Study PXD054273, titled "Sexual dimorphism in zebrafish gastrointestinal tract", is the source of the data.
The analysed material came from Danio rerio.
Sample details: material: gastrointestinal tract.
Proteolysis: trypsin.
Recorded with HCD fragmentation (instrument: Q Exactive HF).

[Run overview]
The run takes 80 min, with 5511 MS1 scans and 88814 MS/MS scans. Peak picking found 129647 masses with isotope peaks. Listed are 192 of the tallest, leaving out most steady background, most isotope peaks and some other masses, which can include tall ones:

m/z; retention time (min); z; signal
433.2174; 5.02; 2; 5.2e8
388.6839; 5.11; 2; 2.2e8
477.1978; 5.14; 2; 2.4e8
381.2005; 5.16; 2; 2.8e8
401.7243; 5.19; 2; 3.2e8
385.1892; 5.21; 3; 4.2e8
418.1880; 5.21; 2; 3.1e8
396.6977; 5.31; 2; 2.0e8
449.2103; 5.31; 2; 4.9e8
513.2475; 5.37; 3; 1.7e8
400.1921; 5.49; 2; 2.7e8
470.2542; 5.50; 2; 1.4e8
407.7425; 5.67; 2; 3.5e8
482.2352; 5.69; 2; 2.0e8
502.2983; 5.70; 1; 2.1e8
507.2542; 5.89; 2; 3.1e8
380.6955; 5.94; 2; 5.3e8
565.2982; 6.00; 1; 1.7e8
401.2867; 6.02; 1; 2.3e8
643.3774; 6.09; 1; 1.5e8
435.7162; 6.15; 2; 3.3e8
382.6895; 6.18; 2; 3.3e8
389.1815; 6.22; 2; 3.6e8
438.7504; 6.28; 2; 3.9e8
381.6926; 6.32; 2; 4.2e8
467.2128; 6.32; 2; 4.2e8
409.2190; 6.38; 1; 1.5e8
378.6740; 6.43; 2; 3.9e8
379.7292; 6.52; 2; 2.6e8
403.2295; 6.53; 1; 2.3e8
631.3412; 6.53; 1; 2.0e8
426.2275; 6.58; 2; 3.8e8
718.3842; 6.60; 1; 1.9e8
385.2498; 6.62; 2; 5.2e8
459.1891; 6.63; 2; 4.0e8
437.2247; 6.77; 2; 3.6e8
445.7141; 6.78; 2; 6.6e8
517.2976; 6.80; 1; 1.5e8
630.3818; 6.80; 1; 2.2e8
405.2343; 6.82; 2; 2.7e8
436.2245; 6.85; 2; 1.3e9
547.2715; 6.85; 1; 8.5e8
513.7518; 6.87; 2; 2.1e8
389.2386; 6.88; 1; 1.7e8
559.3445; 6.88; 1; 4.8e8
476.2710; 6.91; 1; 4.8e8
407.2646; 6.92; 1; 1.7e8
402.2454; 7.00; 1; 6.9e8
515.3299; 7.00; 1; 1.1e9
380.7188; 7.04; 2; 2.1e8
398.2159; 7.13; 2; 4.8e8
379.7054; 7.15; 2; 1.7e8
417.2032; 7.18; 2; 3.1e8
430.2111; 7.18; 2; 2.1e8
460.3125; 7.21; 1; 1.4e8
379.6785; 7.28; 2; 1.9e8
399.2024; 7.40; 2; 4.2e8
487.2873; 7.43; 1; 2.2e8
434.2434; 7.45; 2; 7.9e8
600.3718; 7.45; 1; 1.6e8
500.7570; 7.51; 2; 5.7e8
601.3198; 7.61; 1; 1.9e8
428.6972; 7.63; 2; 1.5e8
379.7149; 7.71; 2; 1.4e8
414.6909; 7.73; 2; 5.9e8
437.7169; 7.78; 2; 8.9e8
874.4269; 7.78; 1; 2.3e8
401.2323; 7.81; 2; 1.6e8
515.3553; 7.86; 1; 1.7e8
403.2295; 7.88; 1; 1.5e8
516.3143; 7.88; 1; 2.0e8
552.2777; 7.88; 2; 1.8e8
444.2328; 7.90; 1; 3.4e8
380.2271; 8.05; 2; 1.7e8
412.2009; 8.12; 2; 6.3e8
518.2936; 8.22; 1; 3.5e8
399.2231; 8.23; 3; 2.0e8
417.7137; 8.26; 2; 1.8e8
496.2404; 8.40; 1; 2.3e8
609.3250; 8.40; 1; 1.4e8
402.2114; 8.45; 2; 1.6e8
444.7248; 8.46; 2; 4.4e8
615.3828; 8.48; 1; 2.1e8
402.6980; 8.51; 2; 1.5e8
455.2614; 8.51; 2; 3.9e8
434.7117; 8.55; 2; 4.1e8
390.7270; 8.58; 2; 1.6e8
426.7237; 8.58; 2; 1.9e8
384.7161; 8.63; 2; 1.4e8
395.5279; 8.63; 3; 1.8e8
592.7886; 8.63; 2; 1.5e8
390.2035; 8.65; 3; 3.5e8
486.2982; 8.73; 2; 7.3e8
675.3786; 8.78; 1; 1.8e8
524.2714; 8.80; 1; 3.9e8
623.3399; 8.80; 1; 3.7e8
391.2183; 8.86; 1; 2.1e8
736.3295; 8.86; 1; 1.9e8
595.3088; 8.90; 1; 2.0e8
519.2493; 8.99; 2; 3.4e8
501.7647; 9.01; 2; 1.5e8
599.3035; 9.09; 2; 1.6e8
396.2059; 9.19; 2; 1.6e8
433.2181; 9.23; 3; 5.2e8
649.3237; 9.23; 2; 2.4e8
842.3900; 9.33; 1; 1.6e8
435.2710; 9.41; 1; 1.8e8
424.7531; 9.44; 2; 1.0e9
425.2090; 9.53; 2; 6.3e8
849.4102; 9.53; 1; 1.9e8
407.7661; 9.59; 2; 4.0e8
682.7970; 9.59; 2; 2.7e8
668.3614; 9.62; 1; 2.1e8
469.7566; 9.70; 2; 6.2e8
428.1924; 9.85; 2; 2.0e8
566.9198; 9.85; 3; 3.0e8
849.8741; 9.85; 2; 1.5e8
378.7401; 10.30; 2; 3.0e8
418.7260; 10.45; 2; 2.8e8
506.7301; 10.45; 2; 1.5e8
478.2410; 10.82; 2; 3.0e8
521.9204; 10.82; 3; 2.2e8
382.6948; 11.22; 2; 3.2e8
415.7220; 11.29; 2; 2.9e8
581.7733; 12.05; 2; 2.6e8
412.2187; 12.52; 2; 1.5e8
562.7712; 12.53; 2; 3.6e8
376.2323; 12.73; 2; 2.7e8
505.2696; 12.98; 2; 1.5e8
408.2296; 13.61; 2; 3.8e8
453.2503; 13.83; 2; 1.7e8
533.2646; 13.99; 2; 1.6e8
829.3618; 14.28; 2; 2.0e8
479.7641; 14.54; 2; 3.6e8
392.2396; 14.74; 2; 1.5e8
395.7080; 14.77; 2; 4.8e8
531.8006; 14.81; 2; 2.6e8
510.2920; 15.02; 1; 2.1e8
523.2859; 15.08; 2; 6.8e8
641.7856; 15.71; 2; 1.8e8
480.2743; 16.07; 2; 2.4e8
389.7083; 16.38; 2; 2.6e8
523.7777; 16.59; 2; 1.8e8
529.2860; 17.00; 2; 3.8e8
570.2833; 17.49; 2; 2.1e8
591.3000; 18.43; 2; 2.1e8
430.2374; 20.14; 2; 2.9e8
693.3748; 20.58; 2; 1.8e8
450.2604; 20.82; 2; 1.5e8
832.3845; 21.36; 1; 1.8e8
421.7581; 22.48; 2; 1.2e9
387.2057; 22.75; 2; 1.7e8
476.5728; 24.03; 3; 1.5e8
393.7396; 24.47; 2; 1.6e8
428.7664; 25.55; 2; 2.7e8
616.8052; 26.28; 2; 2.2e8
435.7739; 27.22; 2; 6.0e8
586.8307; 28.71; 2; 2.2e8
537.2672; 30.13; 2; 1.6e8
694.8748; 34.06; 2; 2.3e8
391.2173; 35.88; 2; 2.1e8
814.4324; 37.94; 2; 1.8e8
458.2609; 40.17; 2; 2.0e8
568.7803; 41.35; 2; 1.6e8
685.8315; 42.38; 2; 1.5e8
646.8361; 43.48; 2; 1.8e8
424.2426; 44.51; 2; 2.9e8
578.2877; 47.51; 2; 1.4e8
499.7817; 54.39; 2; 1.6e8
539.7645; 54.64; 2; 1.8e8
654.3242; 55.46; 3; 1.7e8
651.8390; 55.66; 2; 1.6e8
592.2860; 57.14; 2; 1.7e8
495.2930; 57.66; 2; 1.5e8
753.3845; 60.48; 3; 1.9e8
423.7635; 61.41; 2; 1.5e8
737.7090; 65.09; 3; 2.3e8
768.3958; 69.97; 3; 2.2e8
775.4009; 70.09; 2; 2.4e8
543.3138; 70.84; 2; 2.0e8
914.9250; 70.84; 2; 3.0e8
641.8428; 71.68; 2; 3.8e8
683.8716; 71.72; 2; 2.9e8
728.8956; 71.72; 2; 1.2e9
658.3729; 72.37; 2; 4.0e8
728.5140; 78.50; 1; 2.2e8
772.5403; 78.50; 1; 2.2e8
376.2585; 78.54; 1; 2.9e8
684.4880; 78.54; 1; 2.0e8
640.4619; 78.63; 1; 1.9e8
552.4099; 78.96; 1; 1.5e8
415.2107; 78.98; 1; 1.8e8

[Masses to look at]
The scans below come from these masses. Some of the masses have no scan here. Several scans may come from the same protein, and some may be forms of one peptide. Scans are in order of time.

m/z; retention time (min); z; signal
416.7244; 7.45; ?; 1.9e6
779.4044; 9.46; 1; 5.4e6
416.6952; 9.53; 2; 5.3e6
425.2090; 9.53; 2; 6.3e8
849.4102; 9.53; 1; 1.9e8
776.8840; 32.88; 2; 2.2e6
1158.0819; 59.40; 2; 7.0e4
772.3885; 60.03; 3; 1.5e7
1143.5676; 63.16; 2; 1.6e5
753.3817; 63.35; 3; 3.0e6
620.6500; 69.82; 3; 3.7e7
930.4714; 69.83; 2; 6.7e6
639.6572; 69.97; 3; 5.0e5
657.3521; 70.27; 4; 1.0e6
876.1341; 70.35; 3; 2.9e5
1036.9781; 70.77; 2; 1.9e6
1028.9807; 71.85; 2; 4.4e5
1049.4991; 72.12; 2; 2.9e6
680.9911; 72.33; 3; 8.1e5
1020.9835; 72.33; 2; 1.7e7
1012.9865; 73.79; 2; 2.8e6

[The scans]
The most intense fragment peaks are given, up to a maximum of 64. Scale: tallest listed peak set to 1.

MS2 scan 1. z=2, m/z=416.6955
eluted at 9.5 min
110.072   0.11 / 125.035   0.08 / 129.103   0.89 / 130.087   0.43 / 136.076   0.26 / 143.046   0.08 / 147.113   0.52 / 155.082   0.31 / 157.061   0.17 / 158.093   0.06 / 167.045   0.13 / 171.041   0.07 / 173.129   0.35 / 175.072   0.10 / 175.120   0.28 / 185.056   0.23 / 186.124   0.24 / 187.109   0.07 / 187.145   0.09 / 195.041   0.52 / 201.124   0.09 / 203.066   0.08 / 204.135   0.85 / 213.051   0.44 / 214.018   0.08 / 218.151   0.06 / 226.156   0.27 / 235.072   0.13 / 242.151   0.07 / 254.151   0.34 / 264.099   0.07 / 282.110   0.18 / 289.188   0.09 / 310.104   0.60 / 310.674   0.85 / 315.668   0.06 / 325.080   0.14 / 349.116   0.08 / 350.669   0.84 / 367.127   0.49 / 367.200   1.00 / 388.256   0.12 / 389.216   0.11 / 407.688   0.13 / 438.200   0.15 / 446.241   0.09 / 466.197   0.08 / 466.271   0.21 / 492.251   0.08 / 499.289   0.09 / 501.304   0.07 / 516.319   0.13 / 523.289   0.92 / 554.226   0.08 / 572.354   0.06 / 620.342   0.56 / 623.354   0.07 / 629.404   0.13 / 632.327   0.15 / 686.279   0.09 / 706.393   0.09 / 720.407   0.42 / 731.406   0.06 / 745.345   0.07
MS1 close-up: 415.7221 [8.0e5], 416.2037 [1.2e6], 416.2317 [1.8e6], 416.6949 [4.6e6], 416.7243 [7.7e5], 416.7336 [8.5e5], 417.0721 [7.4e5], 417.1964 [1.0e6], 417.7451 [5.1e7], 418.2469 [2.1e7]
Candidates, best first:
#1 DN(-nh3)PGVYGK [likely, 75%]
#2 another sequence or form [unlikely, 25%]
Annotation: 367.200: y3; 523.289: y5; 129.103: y1-H2O; 310.674: y6++; 204.135: y2; 350.669: y7-NH3++; 310.104: b3; 620.342: y6; 195.041: b2-H2O; 147.113: y1; 367.127: b4; 213.051: b2; 130.087: y1-NH3; 254.151: int PGV; 155.082: int PG; 136.076: immonium Y; 186.124: y2-H2O; 185.056: a2; 466.271: y4; 282.110: a3; 438.200: a5; 407.688: precursor-H2O++; 686.279: b7; 466.197: b5; 349.116: b4-H2O; 187.109: y2-NH3

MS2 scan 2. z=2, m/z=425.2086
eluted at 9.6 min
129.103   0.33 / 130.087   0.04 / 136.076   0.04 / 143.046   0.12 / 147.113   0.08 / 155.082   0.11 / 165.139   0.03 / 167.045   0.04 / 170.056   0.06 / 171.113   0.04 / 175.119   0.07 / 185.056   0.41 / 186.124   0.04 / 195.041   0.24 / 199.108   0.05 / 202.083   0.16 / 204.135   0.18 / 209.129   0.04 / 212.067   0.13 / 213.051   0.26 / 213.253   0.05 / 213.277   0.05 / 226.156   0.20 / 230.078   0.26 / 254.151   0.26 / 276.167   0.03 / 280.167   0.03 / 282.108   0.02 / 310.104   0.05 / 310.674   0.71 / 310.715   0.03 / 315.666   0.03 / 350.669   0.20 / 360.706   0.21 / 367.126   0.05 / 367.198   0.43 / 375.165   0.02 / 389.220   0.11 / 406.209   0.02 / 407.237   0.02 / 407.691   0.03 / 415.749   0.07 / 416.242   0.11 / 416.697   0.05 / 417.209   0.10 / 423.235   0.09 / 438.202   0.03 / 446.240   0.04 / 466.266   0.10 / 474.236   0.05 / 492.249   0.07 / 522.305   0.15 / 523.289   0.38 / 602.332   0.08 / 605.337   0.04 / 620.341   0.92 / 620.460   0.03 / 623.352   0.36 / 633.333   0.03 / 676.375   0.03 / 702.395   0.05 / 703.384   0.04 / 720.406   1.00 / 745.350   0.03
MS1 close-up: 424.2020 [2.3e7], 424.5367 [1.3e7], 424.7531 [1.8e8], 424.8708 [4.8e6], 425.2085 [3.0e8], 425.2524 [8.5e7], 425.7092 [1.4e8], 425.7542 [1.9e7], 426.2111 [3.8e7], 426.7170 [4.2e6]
Candidates, best first:
#1 DNPGVYGK [confident, 99%]
Annotation: 620.341: y6; 310.674: y6++; 367.198: y3; 523.289: y5; 129.103: y1-H2O; 254.151: int PGV; 230.078: b2; 213.051: b2-NH3; 204.135: y2; 202.083: a2; 212.067: b2-H2O; 155.082: int PG; 466.266: y4; 147.113: y1; 474.236: int PGVYG; 367.126: b4-NH3; 310.104: b3-NH3; 416.697: precursor-NH3++; 186.124: y2-H2O; 130.087: y1-NH3; 136.076: immonium Y

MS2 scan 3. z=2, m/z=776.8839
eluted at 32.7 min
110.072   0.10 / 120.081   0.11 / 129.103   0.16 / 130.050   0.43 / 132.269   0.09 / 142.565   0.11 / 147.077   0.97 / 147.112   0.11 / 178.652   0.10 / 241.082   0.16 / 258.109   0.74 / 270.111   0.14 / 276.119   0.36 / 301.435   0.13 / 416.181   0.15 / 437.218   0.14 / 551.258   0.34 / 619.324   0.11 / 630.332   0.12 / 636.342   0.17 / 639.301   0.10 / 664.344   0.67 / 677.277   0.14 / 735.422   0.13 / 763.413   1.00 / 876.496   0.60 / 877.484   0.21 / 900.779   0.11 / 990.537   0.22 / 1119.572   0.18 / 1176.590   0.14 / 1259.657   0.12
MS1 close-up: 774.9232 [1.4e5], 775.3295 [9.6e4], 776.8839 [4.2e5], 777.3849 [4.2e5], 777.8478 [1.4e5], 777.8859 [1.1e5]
Candidates, best first:
#1 LGEHNIVINEGTEQ [confident, 99%]
Annotation: 763.413: b7; 147.077: y1; 258.109: y2-H2O; 664.344: b6; 876.496: b8; 130.050: y1-NH3; 276.119: y2; 551.258: b5; 990.537: b9; 1119.572: b10; 416.181: y4-H2O; 437.218: b4; 1176.590: b11; 677.277: y6; 1259.657: b12-H2O; 630.332: b12-H2O++; 110.072: immonium H

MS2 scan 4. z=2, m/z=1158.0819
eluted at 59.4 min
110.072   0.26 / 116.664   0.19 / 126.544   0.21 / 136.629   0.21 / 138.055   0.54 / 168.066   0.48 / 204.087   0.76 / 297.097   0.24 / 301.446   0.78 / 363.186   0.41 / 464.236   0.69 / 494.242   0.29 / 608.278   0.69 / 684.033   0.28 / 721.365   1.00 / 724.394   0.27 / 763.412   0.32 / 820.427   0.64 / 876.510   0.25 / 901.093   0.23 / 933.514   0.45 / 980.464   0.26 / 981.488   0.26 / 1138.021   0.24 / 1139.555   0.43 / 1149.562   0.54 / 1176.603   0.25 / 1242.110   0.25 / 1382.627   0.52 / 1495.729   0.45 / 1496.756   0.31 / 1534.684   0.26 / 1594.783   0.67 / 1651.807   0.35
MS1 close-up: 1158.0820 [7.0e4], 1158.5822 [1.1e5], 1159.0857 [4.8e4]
Candidates, best first:
#1 LGEH(cam)NIVINEGTEQFITSEK [possible, 40%]
#2 LGE(cam)HNIVINEGTEQFITSEK [unlikely, 15%]
#3 (cam)-LGEHNIVINEGTEQFITSEK [unlikely, 15%]
#4 another sequence or form [unlikely, 30%]
Positional isomers that this scan does not fully resolve.
Annotation, assuming the first: 721.365: b6; 608.278: b5; 464.236: y4; 1594.783: y14; 820.427: b7; 1149.562: precursor-NH3++; 1382.627: y12; 933.514: b8; 1495.729: y13; 1139.555: y10; 363.186: y3; 494.242: b4; 724.394: y6; 981.488: y8; 110.072: immonium H; 1176.603: b10

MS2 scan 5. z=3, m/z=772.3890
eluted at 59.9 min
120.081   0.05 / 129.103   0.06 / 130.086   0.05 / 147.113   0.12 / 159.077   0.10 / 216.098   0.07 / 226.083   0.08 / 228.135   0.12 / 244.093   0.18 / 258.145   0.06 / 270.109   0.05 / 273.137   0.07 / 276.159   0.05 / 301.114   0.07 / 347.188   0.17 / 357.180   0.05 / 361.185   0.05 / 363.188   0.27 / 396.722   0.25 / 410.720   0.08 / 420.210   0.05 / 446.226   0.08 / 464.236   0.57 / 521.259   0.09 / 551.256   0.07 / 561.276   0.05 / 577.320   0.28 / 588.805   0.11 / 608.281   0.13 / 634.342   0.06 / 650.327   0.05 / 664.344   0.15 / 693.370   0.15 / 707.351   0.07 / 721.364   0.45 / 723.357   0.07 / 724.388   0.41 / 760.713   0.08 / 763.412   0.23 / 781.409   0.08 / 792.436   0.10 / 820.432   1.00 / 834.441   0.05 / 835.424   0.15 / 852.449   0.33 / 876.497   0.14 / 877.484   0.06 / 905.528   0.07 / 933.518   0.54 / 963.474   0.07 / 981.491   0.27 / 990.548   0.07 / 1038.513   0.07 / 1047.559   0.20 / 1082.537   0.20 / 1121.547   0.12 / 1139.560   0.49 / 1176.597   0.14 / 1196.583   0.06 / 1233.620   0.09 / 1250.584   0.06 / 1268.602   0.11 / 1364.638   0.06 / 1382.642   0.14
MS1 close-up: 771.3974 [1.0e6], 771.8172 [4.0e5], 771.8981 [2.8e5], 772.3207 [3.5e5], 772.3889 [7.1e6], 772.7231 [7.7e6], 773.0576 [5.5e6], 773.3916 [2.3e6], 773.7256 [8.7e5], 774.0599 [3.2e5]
Candidates, best first:
#1 (cam)-LGEHNIVINEGTEQFITSEK [possible, 40%]
#2 LGE(cam)HNIVINEGTEQFITSEK [unlikely, 15%]
#3 LGEH(cam)NIVINEGTEQFITSEK [unlikely, 15%]
#4 another sequence or form [unlikely, 30%]
Positional isomers that this scan does not fully resolve.
Annotation, assuming the first: 820.432: b7; 464.236: y4; 933.518: b8; 1139.560: y10; 721.364: b6; 724.388: y6; 852.449: y7; 577.320: y5; 363.188: y3; 981.491: y8; 1047.559: b9; 1082.537: y9; 244.093: int NE; 835.424: y7-NH3; 693.370: a6; 1176.597: b10; 1382.642: y12; 608.281: b5; 1121.547: y10-H2O; 147.113: y1; 228.135: b2; 588.805: b10++; 1268.602: y11; 792.436: a7; 159.077: int GT; 1233.620: b11; 446.226: y4-H2O; 410.720: b7++; 226.083: int NE-H2O; 963.474: y8-H2O; 723.357: b13-H2O++; 301.114: int NEG; 216.098: int NE-CO; 1250.584: y11-H2O; 129.103: y1-H2O; 1364.638: y12-H2O; 258.145: y2-H2O; 276.159: y2; 561.276: y10-H2O++; 130.086: y1-NH3; 120.081: immonium F; 357.180: b3; 834.441: y7-H2O; 361.185: b6++

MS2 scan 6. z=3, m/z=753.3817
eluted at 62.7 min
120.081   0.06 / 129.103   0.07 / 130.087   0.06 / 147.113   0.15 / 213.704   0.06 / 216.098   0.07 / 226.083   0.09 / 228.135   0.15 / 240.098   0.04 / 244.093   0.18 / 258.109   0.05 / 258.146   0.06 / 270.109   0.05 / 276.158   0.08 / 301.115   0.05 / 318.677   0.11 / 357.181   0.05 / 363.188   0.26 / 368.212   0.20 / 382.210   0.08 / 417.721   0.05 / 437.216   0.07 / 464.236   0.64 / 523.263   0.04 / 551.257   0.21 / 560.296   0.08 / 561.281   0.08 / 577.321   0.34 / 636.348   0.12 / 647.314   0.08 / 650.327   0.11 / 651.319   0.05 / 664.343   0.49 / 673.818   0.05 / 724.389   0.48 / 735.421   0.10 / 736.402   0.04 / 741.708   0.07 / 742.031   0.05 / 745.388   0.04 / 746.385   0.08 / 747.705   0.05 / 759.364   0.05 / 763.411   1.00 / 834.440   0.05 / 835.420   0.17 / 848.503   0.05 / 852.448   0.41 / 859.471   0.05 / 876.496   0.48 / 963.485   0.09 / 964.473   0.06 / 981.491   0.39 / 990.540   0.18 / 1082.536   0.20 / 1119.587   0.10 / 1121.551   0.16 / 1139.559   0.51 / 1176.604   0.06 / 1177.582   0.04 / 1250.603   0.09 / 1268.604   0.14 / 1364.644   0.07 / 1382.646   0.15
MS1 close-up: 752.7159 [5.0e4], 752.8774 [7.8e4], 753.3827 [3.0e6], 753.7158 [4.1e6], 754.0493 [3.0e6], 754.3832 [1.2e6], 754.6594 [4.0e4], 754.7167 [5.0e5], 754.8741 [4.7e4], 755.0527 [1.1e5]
Against scan 3, the neutral mass is about 705.37 Da heavier. The peaks in common include that scan's b4, b5, b6, b7, b8, b9, b10 and b11. Moved by the same mass: that scan's y1 to 852.448 (y7 here), y2 to 981.491 (y8 here), y6 to 1382.646 (y12 here).
Candidates, best first:
#1 LGEHNIVINEGTEQFITSEK [confident, 99%]
Annotation: 763.411: b7; 464.236: y4; 1139.559: y10; 664.343: b6; 724.389: y6; 876.496: b8; 852.448: y7; 981.491: y8; 577.321: y5; 363.188: y3; 551.257: b5; 1082.536: y9; 990.540: b9; 244.093: int NE; 835.420: y7-NH3; 1121.551: y10-H2O; 1382.646: y12; 147.113: y1; 228.135: int NI; 1268.604: y11; 636.348: a6; 1119.587: b10; 735.421: a7; 963.485: y8-H2O; 226.083: int NE-H2O; 1250.603: y11-H2O; 746.385: b7-NH3; 382.210: b7++; 560.296: b10++; 647.314: b6-NH3; 561.281: y10-H2O++; 276.158: y2; 216.098: int NE-CO; 1364.644: y12-H2O; 129.103: y1-H2O; 437.216: b4; 130.087: y1-NH3; 120.081: immonium F; 1176.604: b11; 964.473: y8-NH3; 258.146: y2-H2O; 301.115: int NEG; 258.109: int EQ; 357.181: int INE; 834.440: y7-H2O; 859.471: b8-NH3; 759.364: b14-NH3++; 848.503: a8; 417.721: y7-H2O++; 747.705: precursor-NH3+++; 240.098: int EQ-H2O; 523.263: a5

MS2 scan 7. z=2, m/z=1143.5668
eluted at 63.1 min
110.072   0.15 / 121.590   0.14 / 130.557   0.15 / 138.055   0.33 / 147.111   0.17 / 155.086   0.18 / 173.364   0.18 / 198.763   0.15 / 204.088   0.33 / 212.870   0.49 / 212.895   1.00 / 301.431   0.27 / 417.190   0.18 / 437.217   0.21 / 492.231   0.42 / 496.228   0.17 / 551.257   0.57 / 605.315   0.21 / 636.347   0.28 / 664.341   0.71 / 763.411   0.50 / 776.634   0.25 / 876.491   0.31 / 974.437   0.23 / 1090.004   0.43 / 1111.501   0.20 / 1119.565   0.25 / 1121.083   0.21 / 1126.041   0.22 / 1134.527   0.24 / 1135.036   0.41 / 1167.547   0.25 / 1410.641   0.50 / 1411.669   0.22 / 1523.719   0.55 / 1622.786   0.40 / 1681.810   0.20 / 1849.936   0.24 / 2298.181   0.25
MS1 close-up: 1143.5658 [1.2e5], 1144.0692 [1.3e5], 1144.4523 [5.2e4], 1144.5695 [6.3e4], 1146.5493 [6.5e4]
Candidates, best first:
#1 LGEHNIVINEGTEQFITS(fo)EK [unlikely, 30%]
#2 LGEHNIVINEGTEQFIT(fo)SEK [unlikely, 10%]
#3 another sequence or form [possible, 60%]
Positional isomers that this scan does not fully resolve.
Annotation, assuming the first: 664.341: b6; 551.257: b5; 1523.719: y13; 1410.641: y12; 763.411: b7; 492.231: y4; 1135.036: precursor-NH3++; 1622.786: y14; 876.491: b8; 636.347: a6; 1167.547: y10; 1119.565: b10; 1849.936: y16; 605.315: y5; 437.217: b4; 1681.810: b15; 147.111: y1; 110.072: immonium H

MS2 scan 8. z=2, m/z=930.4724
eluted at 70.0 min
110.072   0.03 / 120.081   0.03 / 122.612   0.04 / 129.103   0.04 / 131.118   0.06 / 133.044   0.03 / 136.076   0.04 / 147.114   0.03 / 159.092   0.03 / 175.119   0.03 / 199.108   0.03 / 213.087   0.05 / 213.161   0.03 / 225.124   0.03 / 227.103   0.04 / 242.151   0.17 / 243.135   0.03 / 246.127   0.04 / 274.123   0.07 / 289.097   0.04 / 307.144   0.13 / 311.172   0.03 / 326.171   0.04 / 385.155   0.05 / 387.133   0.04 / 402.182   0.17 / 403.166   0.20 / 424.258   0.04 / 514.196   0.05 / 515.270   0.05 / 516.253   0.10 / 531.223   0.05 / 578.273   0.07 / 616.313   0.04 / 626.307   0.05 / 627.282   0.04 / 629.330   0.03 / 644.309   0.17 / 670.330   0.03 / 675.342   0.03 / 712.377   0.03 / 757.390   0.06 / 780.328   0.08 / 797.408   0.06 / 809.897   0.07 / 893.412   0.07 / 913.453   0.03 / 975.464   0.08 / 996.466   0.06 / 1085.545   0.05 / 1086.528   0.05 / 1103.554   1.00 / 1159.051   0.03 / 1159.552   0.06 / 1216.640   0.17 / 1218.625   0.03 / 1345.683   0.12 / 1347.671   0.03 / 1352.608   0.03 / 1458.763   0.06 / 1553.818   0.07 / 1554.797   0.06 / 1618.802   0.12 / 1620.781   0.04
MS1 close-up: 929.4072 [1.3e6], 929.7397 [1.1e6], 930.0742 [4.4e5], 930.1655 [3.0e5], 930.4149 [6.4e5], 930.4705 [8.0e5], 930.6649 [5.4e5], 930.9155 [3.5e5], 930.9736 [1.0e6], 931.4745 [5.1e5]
Candidates, best first:
#1 LQC(cam)LEIPILSDRDC(cam)K [confident, 99%]
Annotation: 1103.554: y9; 403.166: int C(cam)LE; 402.182: b3; 242.151: b2; 644.309: b5; 1216.640: y10; 307.144: y2; 1618.802: y13; 1345.683: y11; 516.253: int C(cam)LEI; 780.328: y6; 893.412: y7; 1553.818: b13; 274.123: int C(cam)L; 809.897: y13++; 578.273: y4; 1458.763: y12; 757.390: b6; 1086.528: y9-NH3; 626.307: b5-H2O; 515.270: b4; 1085.545: y9-H2O; 531.223: int QC(cam)LE; 385.155: b3-NH3; 129.103: y1-H2O; 246.127: int C(cam)L-CO; 627.282: b5-NH3; 289.097: int QC(cam); 616.313: a5; 225.124: b2-NH3; 133.044: immonium C(cam); 147.114: y1; 243.135: int LE

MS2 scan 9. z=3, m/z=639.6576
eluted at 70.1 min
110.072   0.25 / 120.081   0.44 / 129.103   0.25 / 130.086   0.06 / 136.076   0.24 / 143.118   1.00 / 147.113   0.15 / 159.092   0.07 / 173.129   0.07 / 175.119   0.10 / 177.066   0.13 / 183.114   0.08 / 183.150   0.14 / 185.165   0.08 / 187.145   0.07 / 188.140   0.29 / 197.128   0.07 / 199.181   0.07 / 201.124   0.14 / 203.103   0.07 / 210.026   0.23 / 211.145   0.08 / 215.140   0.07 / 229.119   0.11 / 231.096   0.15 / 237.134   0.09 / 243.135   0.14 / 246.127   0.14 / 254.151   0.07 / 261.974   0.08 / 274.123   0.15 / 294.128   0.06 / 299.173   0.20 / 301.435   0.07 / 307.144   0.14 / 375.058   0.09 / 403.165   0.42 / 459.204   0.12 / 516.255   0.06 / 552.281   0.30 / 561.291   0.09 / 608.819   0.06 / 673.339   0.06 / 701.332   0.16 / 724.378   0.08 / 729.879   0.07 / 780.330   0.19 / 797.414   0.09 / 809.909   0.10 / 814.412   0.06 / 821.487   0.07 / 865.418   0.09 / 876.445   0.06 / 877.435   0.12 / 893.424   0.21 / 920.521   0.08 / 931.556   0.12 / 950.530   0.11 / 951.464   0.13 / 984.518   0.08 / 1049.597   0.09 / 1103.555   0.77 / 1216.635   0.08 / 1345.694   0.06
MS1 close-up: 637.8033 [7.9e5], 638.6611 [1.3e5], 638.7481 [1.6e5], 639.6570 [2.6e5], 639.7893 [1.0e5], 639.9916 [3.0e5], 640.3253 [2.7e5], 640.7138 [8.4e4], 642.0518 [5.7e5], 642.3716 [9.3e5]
Relative to scan 8, this peptide measures about 57.02 Da heavier. The peaks in common include that scan's y1, y2, y6, y7, y9, y10, y11 and y13++. Moved by the same mass: scan 8's b2 to 299.173, b3 to 459.204, b5 to 701.332, b6 to 814.412.
Candidates, best first:
#1 (cam)-LQC(cam)LEIPILSDRDC(cam)K [likely, 70%]
#2 another sequence or form [unlikely, 30%]
Annotation: 143.118: a1; 1103.555: y9; 403.165: int C(cam)LE; 552.281: y9++; 129.103: y1-H2O; 893.424: y7; 299.173: b2; 780.330: y6; 701.332: b5; 147.113: y1; 274.123: int C(cam)L; 183.150: int IP-CO; 307.144: y2; 246.127: int C(cam)L-CO; 243.135: int LE; 201.124: int LS; 459.204: b3; 809.909: y13++; 797.414: b13-NH3++; 865.418: y14-NH3++; 211.145: int IP; 183.114: int LS-H2O; 1216.635: y10; 729.879: y12++; 173.129: int LS-CO; 215.140: int LE-CO; 814.412: b6; 673.339: y11++; 608.819: y10++; 130.086: y1-NH3; 1345.694: y11

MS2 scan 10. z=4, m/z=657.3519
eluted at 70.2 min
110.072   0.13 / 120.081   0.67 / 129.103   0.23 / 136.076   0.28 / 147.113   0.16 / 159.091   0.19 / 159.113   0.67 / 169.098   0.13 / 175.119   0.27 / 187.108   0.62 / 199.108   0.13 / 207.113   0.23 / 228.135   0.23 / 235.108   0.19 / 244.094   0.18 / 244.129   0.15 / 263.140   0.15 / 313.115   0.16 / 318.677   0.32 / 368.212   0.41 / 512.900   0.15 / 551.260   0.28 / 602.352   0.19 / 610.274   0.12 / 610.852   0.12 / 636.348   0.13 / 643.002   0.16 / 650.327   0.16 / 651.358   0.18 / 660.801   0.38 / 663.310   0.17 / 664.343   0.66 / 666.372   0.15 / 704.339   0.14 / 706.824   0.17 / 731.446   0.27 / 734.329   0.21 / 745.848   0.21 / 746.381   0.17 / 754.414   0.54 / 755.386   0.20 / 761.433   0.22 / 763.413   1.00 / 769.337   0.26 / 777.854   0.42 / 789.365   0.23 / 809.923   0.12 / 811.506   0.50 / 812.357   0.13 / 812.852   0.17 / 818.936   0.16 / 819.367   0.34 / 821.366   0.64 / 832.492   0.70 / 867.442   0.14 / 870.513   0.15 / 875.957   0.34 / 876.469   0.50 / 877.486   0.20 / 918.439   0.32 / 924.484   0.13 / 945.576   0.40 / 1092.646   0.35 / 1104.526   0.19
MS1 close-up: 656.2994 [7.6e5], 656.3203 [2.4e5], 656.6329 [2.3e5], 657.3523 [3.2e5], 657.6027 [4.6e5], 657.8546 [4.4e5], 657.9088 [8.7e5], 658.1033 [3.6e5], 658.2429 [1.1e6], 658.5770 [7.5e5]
Relative to scan 6, this peptide measures about 368.26 Da heavier. Recurring here: scan 6's b5, b6 and b7. Moved by the same mass: that scan's y3 to 731.446 (y6 here), y4 to 832.492 (y7 here), y5 to 945.576 (y8 here), y6 to 1092.646 (y9 here).
Candidates, best first:
#1 LGEHNIVINEGTEQFITSEKVIR [confident, 99%]
Annotation: 763.413: b7; 832.492: y7; 120.081: immonium F; 664.343: b6; 754.414: y13++; 945.576: y8; 1092.646: y9; 875.957: y15++; 551.260: b5; 175.119: y1; 731.446: y6; 746.381: b7-NH3; 818.936: y14++; 666.372: y11-H2O++; 867.442: y15-NH3++; 636.348: a6; 110.072: immonium H; 809.923: y14-H2O++; 610.852: y10++

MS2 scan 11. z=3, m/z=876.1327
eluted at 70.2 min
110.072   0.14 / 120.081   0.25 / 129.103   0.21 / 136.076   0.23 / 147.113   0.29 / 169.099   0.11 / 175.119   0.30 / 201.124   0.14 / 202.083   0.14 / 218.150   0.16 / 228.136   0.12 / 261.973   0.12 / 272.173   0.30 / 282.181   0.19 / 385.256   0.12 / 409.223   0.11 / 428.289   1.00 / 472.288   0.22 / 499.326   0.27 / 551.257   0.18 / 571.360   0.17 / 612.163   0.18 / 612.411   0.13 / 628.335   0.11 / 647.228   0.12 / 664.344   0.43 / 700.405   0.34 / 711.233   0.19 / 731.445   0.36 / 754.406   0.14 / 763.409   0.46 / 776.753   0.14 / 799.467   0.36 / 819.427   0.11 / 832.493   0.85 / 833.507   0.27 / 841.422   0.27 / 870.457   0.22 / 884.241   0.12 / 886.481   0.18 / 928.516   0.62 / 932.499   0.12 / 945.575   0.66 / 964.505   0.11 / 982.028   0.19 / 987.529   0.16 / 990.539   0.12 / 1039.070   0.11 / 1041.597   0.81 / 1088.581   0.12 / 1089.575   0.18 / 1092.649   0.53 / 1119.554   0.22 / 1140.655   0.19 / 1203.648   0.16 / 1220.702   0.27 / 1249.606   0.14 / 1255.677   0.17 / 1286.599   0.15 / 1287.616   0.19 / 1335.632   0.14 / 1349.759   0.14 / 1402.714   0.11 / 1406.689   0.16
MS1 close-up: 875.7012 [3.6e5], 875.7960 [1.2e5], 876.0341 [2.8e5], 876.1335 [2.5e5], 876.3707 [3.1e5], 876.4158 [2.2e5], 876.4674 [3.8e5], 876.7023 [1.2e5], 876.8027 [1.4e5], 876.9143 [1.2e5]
The same neutral mass as scan 10, in a different charge state and at about the same time. Shared peaks include scan 10's b6, b7, y1, y6, y7, y8, y9 and y13++.
Candidates, best first:
#1 LGEHNIVINEGTEQFITSEKVIR [confident, 99%]
Annotation: 832.493: y7; 945.575: y8; 1092.649: y9; 763.409: b7; 664.344: b6; 731.445: y6; 175.119: y1; 841.422: b15++; 1220.702: y10; 120.081: immonium F; 870.457: precursor-NH3+++; 982.028: y17++; 551.257: b5; 1406.689: b13; 1349.759: y11; 754.406: y13++; 110.072: immonium H; 990.539: b9; 932.499: y16++
Looks chimeric with: SDM(ox)M(ox)DVLEVEVSLPR (2+, m/z 876.41): 272.173: y2; 385.256: y3; 472.288: y4; 571.360: y5; 612.163: b5; 700.405: y6; 711.233: b6; 799.467: y7; 928.516: y8; 1041.597: y9

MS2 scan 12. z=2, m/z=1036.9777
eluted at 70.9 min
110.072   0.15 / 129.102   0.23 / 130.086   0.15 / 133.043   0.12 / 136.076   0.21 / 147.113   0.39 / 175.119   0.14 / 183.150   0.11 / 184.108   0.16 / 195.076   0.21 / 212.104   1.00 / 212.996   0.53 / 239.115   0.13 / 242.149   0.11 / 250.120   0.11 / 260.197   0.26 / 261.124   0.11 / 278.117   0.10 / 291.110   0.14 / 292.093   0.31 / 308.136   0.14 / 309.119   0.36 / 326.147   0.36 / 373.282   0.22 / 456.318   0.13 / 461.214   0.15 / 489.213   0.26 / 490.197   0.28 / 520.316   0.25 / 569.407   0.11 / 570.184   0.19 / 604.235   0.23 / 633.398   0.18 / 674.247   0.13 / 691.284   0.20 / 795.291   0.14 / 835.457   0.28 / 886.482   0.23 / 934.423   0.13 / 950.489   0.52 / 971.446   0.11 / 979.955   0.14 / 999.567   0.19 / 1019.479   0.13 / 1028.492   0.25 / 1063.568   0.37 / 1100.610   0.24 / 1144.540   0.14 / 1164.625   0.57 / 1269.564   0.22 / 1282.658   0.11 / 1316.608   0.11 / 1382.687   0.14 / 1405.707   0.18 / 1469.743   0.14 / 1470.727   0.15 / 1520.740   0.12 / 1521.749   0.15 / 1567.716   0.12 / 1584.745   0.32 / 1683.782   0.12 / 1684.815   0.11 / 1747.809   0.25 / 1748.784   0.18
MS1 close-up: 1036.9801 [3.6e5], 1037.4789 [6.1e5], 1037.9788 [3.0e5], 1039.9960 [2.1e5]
Candidates, best first:
#1 NPNYDSW(diox)TIDSDIM(ox)LIK [probable, 90%]
Annotation: 212.104: b2; 1164.625: y10; 950.489: y8; 147.113: y1; 1063.568: y9; 309.119: b3-NH3; 326.147: b3; 1584.745: y13; 490.197: int PNYD; 835.457: y7; 489.213: b4; 260.197: y2; 1747.809: y14; 520.316: y4; 604.235: b5; 129.102: y1-H2O; 886.482: y8-CH4SO; 373.282: y3; 136.076: immonium Y; 195.076: b2-NH3; 999.567: y9-CH4SO; 633.398: y5; 184.108: a2; 1521.749: y13-CH4SO isotope; 461.214: a4; 130.086: y1-NH3; 308.136: b3-H2O; 1382.687: y11; 979.955: y16++; 795.291: int PNYDSW(diox); 456.318: y4-CH4SO; 674.247: b6-NH3; 1520.740: y13-CH4SO; 1567.716: y13-NH3; 971.446: y16-NH3++

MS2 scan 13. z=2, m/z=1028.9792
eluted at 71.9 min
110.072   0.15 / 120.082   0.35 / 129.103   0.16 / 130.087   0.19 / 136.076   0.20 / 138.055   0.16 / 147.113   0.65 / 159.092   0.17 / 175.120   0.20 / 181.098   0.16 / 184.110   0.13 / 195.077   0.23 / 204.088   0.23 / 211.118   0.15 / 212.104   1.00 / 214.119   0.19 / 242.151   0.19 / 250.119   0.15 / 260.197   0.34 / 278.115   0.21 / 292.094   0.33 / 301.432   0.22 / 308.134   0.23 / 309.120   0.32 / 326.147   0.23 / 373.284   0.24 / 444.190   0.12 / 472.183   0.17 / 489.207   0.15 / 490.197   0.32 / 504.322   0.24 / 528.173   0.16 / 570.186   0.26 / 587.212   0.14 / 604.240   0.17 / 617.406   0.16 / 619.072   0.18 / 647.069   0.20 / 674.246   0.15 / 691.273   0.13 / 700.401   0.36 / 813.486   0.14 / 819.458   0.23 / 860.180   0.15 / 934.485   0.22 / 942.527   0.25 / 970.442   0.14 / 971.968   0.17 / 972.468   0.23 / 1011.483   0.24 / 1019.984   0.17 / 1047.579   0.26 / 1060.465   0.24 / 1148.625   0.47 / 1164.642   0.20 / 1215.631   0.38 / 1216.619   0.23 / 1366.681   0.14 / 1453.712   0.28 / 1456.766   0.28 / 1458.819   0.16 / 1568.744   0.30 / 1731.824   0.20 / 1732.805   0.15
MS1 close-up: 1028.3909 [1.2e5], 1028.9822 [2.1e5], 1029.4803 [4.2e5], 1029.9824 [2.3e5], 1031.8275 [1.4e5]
Relative to scan 12, this peptide measures about 16.00 Da lighter. Shared peaks include that scan's b2, b3, b4, b5, y1, y2 and y3. Shifted by that mass: scan 12's y4 to 504.322, y5 to 617.406, y7 to 819.458, y8 to 934.485, y9 to 1047.579.
Candidates, best first:
#1 NPNYDSW(diox)TIDSDIMLIK [probable, 90%]
Annotation: 212.104: b2; 147.113: y1; 1148.625: y10; 260.197: y2; 490.197: int PNYD; 309.120: b3-NH3; 1568.744: y13; 1453.712: y12; 1047.579: y9; 373.284: y3; 504.322: y4; 326.147: b3; 972.468: y16++ isotope; 308.134: b3-H2O; 819.458: y7; 195.077: b2-NH3; 934.485: y8; 278.115: int NY; 1731.824: y14; 136.076: immonium Y; 130.087: y1-NH3; 1019.984: precursor-H2O++; 159.092: immonium W; 604.240: b5; 971.968: y16++; 472.183: b4-NH3; 617.406: y5; 129.103: y1-H2O; 250.119: int NY-CO; 674.246: b6-NH3; 489.207: b4; 587.212: b5-NH3; 1366.681: y11; 184.110: a2; 691.273: b6

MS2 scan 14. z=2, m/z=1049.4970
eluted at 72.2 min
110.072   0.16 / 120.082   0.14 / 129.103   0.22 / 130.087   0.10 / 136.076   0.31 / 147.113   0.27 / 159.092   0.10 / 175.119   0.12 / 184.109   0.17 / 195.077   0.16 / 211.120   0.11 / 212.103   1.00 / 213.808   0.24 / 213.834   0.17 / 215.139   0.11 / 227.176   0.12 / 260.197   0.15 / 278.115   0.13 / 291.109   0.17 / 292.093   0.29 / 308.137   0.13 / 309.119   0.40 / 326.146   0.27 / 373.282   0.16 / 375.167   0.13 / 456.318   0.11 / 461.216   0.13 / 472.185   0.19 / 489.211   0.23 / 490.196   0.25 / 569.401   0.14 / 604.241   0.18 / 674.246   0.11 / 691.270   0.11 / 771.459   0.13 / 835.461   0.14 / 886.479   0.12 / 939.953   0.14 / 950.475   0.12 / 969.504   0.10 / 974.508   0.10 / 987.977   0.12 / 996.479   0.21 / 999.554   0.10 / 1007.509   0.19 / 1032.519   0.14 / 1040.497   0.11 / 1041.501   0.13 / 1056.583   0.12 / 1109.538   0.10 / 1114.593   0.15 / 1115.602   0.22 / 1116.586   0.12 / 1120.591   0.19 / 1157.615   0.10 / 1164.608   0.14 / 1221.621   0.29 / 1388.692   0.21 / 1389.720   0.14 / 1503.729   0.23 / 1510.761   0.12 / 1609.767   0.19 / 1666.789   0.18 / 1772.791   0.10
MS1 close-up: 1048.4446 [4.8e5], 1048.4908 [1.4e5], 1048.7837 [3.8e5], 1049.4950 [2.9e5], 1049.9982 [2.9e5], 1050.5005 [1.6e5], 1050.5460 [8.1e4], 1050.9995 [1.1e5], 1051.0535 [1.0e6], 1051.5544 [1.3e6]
Against scan 12, this peptide measures about 25.04 Da heavier. Shared peaks include scan 12's b2, b3, b4, b5, y1, y2, y3 and y7. Shifted by that mass: that scan's y13 to 1609.767.
Candidates, best first:
#1 NPNYDSWTID(cam)SDIM(ox)LIK [likely, 70%]
#2 another sequence or form [unlikely, 30%]
Annotation: 212.103: b2; 309.119: b3-NH3; 136.076: immonium Y; 147.113: y1; 326.146: b3; 490.196: int PNYD; 489.211: b4; 129.103: y1-H2O; 472.185: b4-NH3; 1007.509: y8; 1609.767: y13; 1120.591: y9; 604.241: b5; 184.109: a2; 373.282: y3; 195.077: b2-NH3; 260.197: y2; 569.401: y5-CH4SO; 1389.720: y11-H2O; 835.461: y7; 461.216: a4; 308.137: b3-H2O; 375.167: int PNY; 278.115: int NY; 771.459: y7-CH4SO; 227.176: int LI; 1040.497: precursor-H2O++; 215.139: int TI; 456.318: y4-CH4SO; 691.270: b6; 674.246: b6-NH3; 130.087: y1-NH3; 159.092: immonium W

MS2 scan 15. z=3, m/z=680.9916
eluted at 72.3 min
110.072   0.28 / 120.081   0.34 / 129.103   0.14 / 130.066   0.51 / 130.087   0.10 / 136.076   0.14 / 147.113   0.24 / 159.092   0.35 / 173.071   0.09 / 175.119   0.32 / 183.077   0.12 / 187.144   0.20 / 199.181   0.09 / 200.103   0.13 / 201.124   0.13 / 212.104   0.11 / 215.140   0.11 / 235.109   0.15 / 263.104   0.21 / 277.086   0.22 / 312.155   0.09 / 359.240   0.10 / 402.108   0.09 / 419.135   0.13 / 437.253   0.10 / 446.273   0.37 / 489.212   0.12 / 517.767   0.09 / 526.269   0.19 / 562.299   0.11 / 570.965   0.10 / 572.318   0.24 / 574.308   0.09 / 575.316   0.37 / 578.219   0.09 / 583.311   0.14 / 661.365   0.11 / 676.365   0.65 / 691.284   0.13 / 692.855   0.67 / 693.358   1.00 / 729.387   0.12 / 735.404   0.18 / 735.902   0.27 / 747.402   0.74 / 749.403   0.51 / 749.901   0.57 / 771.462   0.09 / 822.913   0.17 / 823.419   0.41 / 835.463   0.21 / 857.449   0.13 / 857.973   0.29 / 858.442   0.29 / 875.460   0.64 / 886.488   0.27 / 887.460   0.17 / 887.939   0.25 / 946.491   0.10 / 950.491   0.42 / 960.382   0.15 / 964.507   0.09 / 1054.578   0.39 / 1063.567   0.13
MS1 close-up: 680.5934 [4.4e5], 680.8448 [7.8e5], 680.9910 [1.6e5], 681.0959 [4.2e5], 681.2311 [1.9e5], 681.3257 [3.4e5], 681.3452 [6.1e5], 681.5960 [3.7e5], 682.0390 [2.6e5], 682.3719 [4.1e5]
Compared with scan 12, the neutral mass is about 31.99 Da lighter. Shared peaks include scan 12's b2, b4, y1, y7, y8 and y9.
Candidates, best first:
#1 NPNYDSWTIDSDIM(ox)LIK [probable, 90%]
Annotation: 950.491: y8; 159.092: immonium W; 886.488: y8-CH4SO; 147.113: y1; 835.463: y7; 187.144: y3++; 960.382: b8-H2O; 136.076: immonium Y; 129.103: y1-H2O; 1063.567: y9; 489.212: b4; 212.104: b2; 130.087: y1-NH3; 771.462: y7-CH4SO; 574.308: y10-NH3++
Looks chimeric with: ISVHYNIHSLYGLM(ox)EAQATESALR (4+, m/z 680.59): 175.119: y1; 201.124: b2; 359.240: y3; 437.253: b4; 446.273: y4; 575.316: y5; 676.365: y6; 747.402: y7; 875.460: y8; 964.507: b8

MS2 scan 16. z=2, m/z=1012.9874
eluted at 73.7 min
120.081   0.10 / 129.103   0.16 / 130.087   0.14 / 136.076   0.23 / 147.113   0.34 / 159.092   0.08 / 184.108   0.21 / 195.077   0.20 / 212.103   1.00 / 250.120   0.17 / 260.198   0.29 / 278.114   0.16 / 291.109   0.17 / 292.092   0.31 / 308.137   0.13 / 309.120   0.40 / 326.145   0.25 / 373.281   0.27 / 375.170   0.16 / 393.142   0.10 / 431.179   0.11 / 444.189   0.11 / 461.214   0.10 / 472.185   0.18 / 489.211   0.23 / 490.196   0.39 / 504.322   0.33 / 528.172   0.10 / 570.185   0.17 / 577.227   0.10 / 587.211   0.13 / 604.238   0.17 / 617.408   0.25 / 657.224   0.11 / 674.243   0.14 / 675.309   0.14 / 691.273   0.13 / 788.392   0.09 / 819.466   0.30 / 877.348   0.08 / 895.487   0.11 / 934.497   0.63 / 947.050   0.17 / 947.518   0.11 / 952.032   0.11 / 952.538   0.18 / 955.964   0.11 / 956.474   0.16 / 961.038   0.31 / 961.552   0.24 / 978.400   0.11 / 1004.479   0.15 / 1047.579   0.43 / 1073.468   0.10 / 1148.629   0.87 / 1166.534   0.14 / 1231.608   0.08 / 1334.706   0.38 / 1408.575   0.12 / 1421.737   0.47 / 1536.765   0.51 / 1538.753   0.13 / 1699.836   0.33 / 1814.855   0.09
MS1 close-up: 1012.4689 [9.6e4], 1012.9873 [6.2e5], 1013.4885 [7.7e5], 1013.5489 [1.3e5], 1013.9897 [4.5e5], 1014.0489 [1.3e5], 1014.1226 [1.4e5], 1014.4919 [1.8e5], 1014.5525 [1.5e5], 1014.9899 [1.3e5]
Relative to scan 15, the neutral mass is about 15.99 Da lighter. Shared peaks include that scan's b2, b4 and y1. Shifted by that mass: that scan's y7 to 819.466, y8 to 934.497, y9 to 1047.579.
Candidates, best first:
#1 NPNYDSWTIDSDIMLIK [confident, 99%]
Annotation: 212.103: b2; 1148.629: y10; 934.497: y8; 1536.765: y13; 1421.737: y12; 1047.579: y9; 309.120: b3-NH3; 490.196: int PNYD; 1334.706: y11; 147.113: y1; 504.322: y4; 1699.836: y14; 819.466: y7; 260.198: y2; 373.281: y3; 326.145: b3; 617.408: y5; 136.076: immonium Y; 489.211: b4; 184.108: a2; 195.077: b2-NH3; 472.185: b4-NH3; 250.120: int NY-CO; 604.238: b5; 278.114: int NY; 129.103: y1-H2O; 375.170: int PNY; 1004.479: precursor-NH3++; 130.087: y1-NH3; 674.243: b6-NH3; 308.137: b3-H2O; 587.211: b5-NH3; 691.273: b6; 1408.575: b12; 955.964: y16++; 431.179: int IDSD; 978.400: b8; 393.142: int NYD; 1073.468: b9-H2O; 577.227: int PNYDS; 461.214: a4; 159.092: immonium W; 877.348: b7

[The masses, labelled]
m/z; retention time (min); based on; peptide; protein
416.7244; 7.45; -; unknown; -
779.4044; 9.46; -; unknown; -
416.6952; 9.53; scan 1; DN(-nh3)PGVYGK (uncertain); a variant or close relative of prss59.1, if the peptide is right
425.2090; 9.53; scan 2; DNPGVYGK; a variant or close relative of prss59.1
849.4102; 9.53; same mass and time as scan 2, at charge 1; DNPGVYGK; a variant or close relative of prss59.1
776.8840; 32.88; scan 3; LGEHNIVINEGTEQ; prss59.1
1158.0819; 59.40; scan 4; LGEH(cam)NIVINEGTEQFITSEK (only a guess); prss59.1, if the peptide is right
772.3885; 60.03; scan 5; (cam)-LGEHNIVINEGTEQFITSEK (only a guess); prss59.1, if the peptide is right
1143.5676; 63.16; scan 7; LGEHNIVINEGTEQFITS(fo)EK (only a guess); prss59.1, if the peptide is right
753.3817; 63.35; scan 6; LGEHNIVINEGTEQFITSEK; prss59.1
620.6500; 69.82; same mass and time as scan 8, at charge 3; LQC(cam)LEIPILSDRDC(cam)K; a variant or close relative of prss59.1
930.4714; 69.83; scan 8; LQC(cam)LEIPILSDRDC(cam)K; a variant or close relative of prss59.1
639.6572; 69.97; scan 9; (cam)-LQC(cam)LEIPILSDRDC(cam)K (uncertain); a variant or close relative of prss59.1, if the peptide is right
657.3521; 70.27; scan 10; LGEHNIVINEGTEQFITSEKVIR; prss59.1
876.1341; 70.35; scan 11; LGEHNIVINEGTEQFITSEKVIR; prss59.1
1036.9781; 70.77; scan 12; NPNYDSW(diox)TIDSDIM(ox)LIK; a variant or close relative of prss59.1
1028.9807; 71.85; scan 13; NPNYDSW(diox)TIDSDIMLIK; a variant or close relative of prss59.1
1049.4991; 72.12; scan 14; NPNYDSWTID(cam)SDIM(ox)LIK (uncertain); a variant or close relative of prss59.1, if the peptide is right
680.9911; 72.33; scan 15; NPNYDSWTIDSDIM(ox)LIK; a variant or close relative of prss59.1
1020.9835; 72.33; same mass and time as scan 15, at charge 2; NPNYDSWTIDSDIM(ox)LIK; a variant or close relative of prss59.1
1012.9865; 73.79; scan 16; NPNYDSWTIDSDIMLIK; a variant or close relative of prss59.1

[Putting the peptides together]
- Scans 2, 3, 6, 8, 10, 11, 12, 13, 15 and 16: 6 peptides of trypsin (prss59.1, F1R894) or of its close relatives. Scans 1, 4, 5, 7, 9 and 14 may belong here too.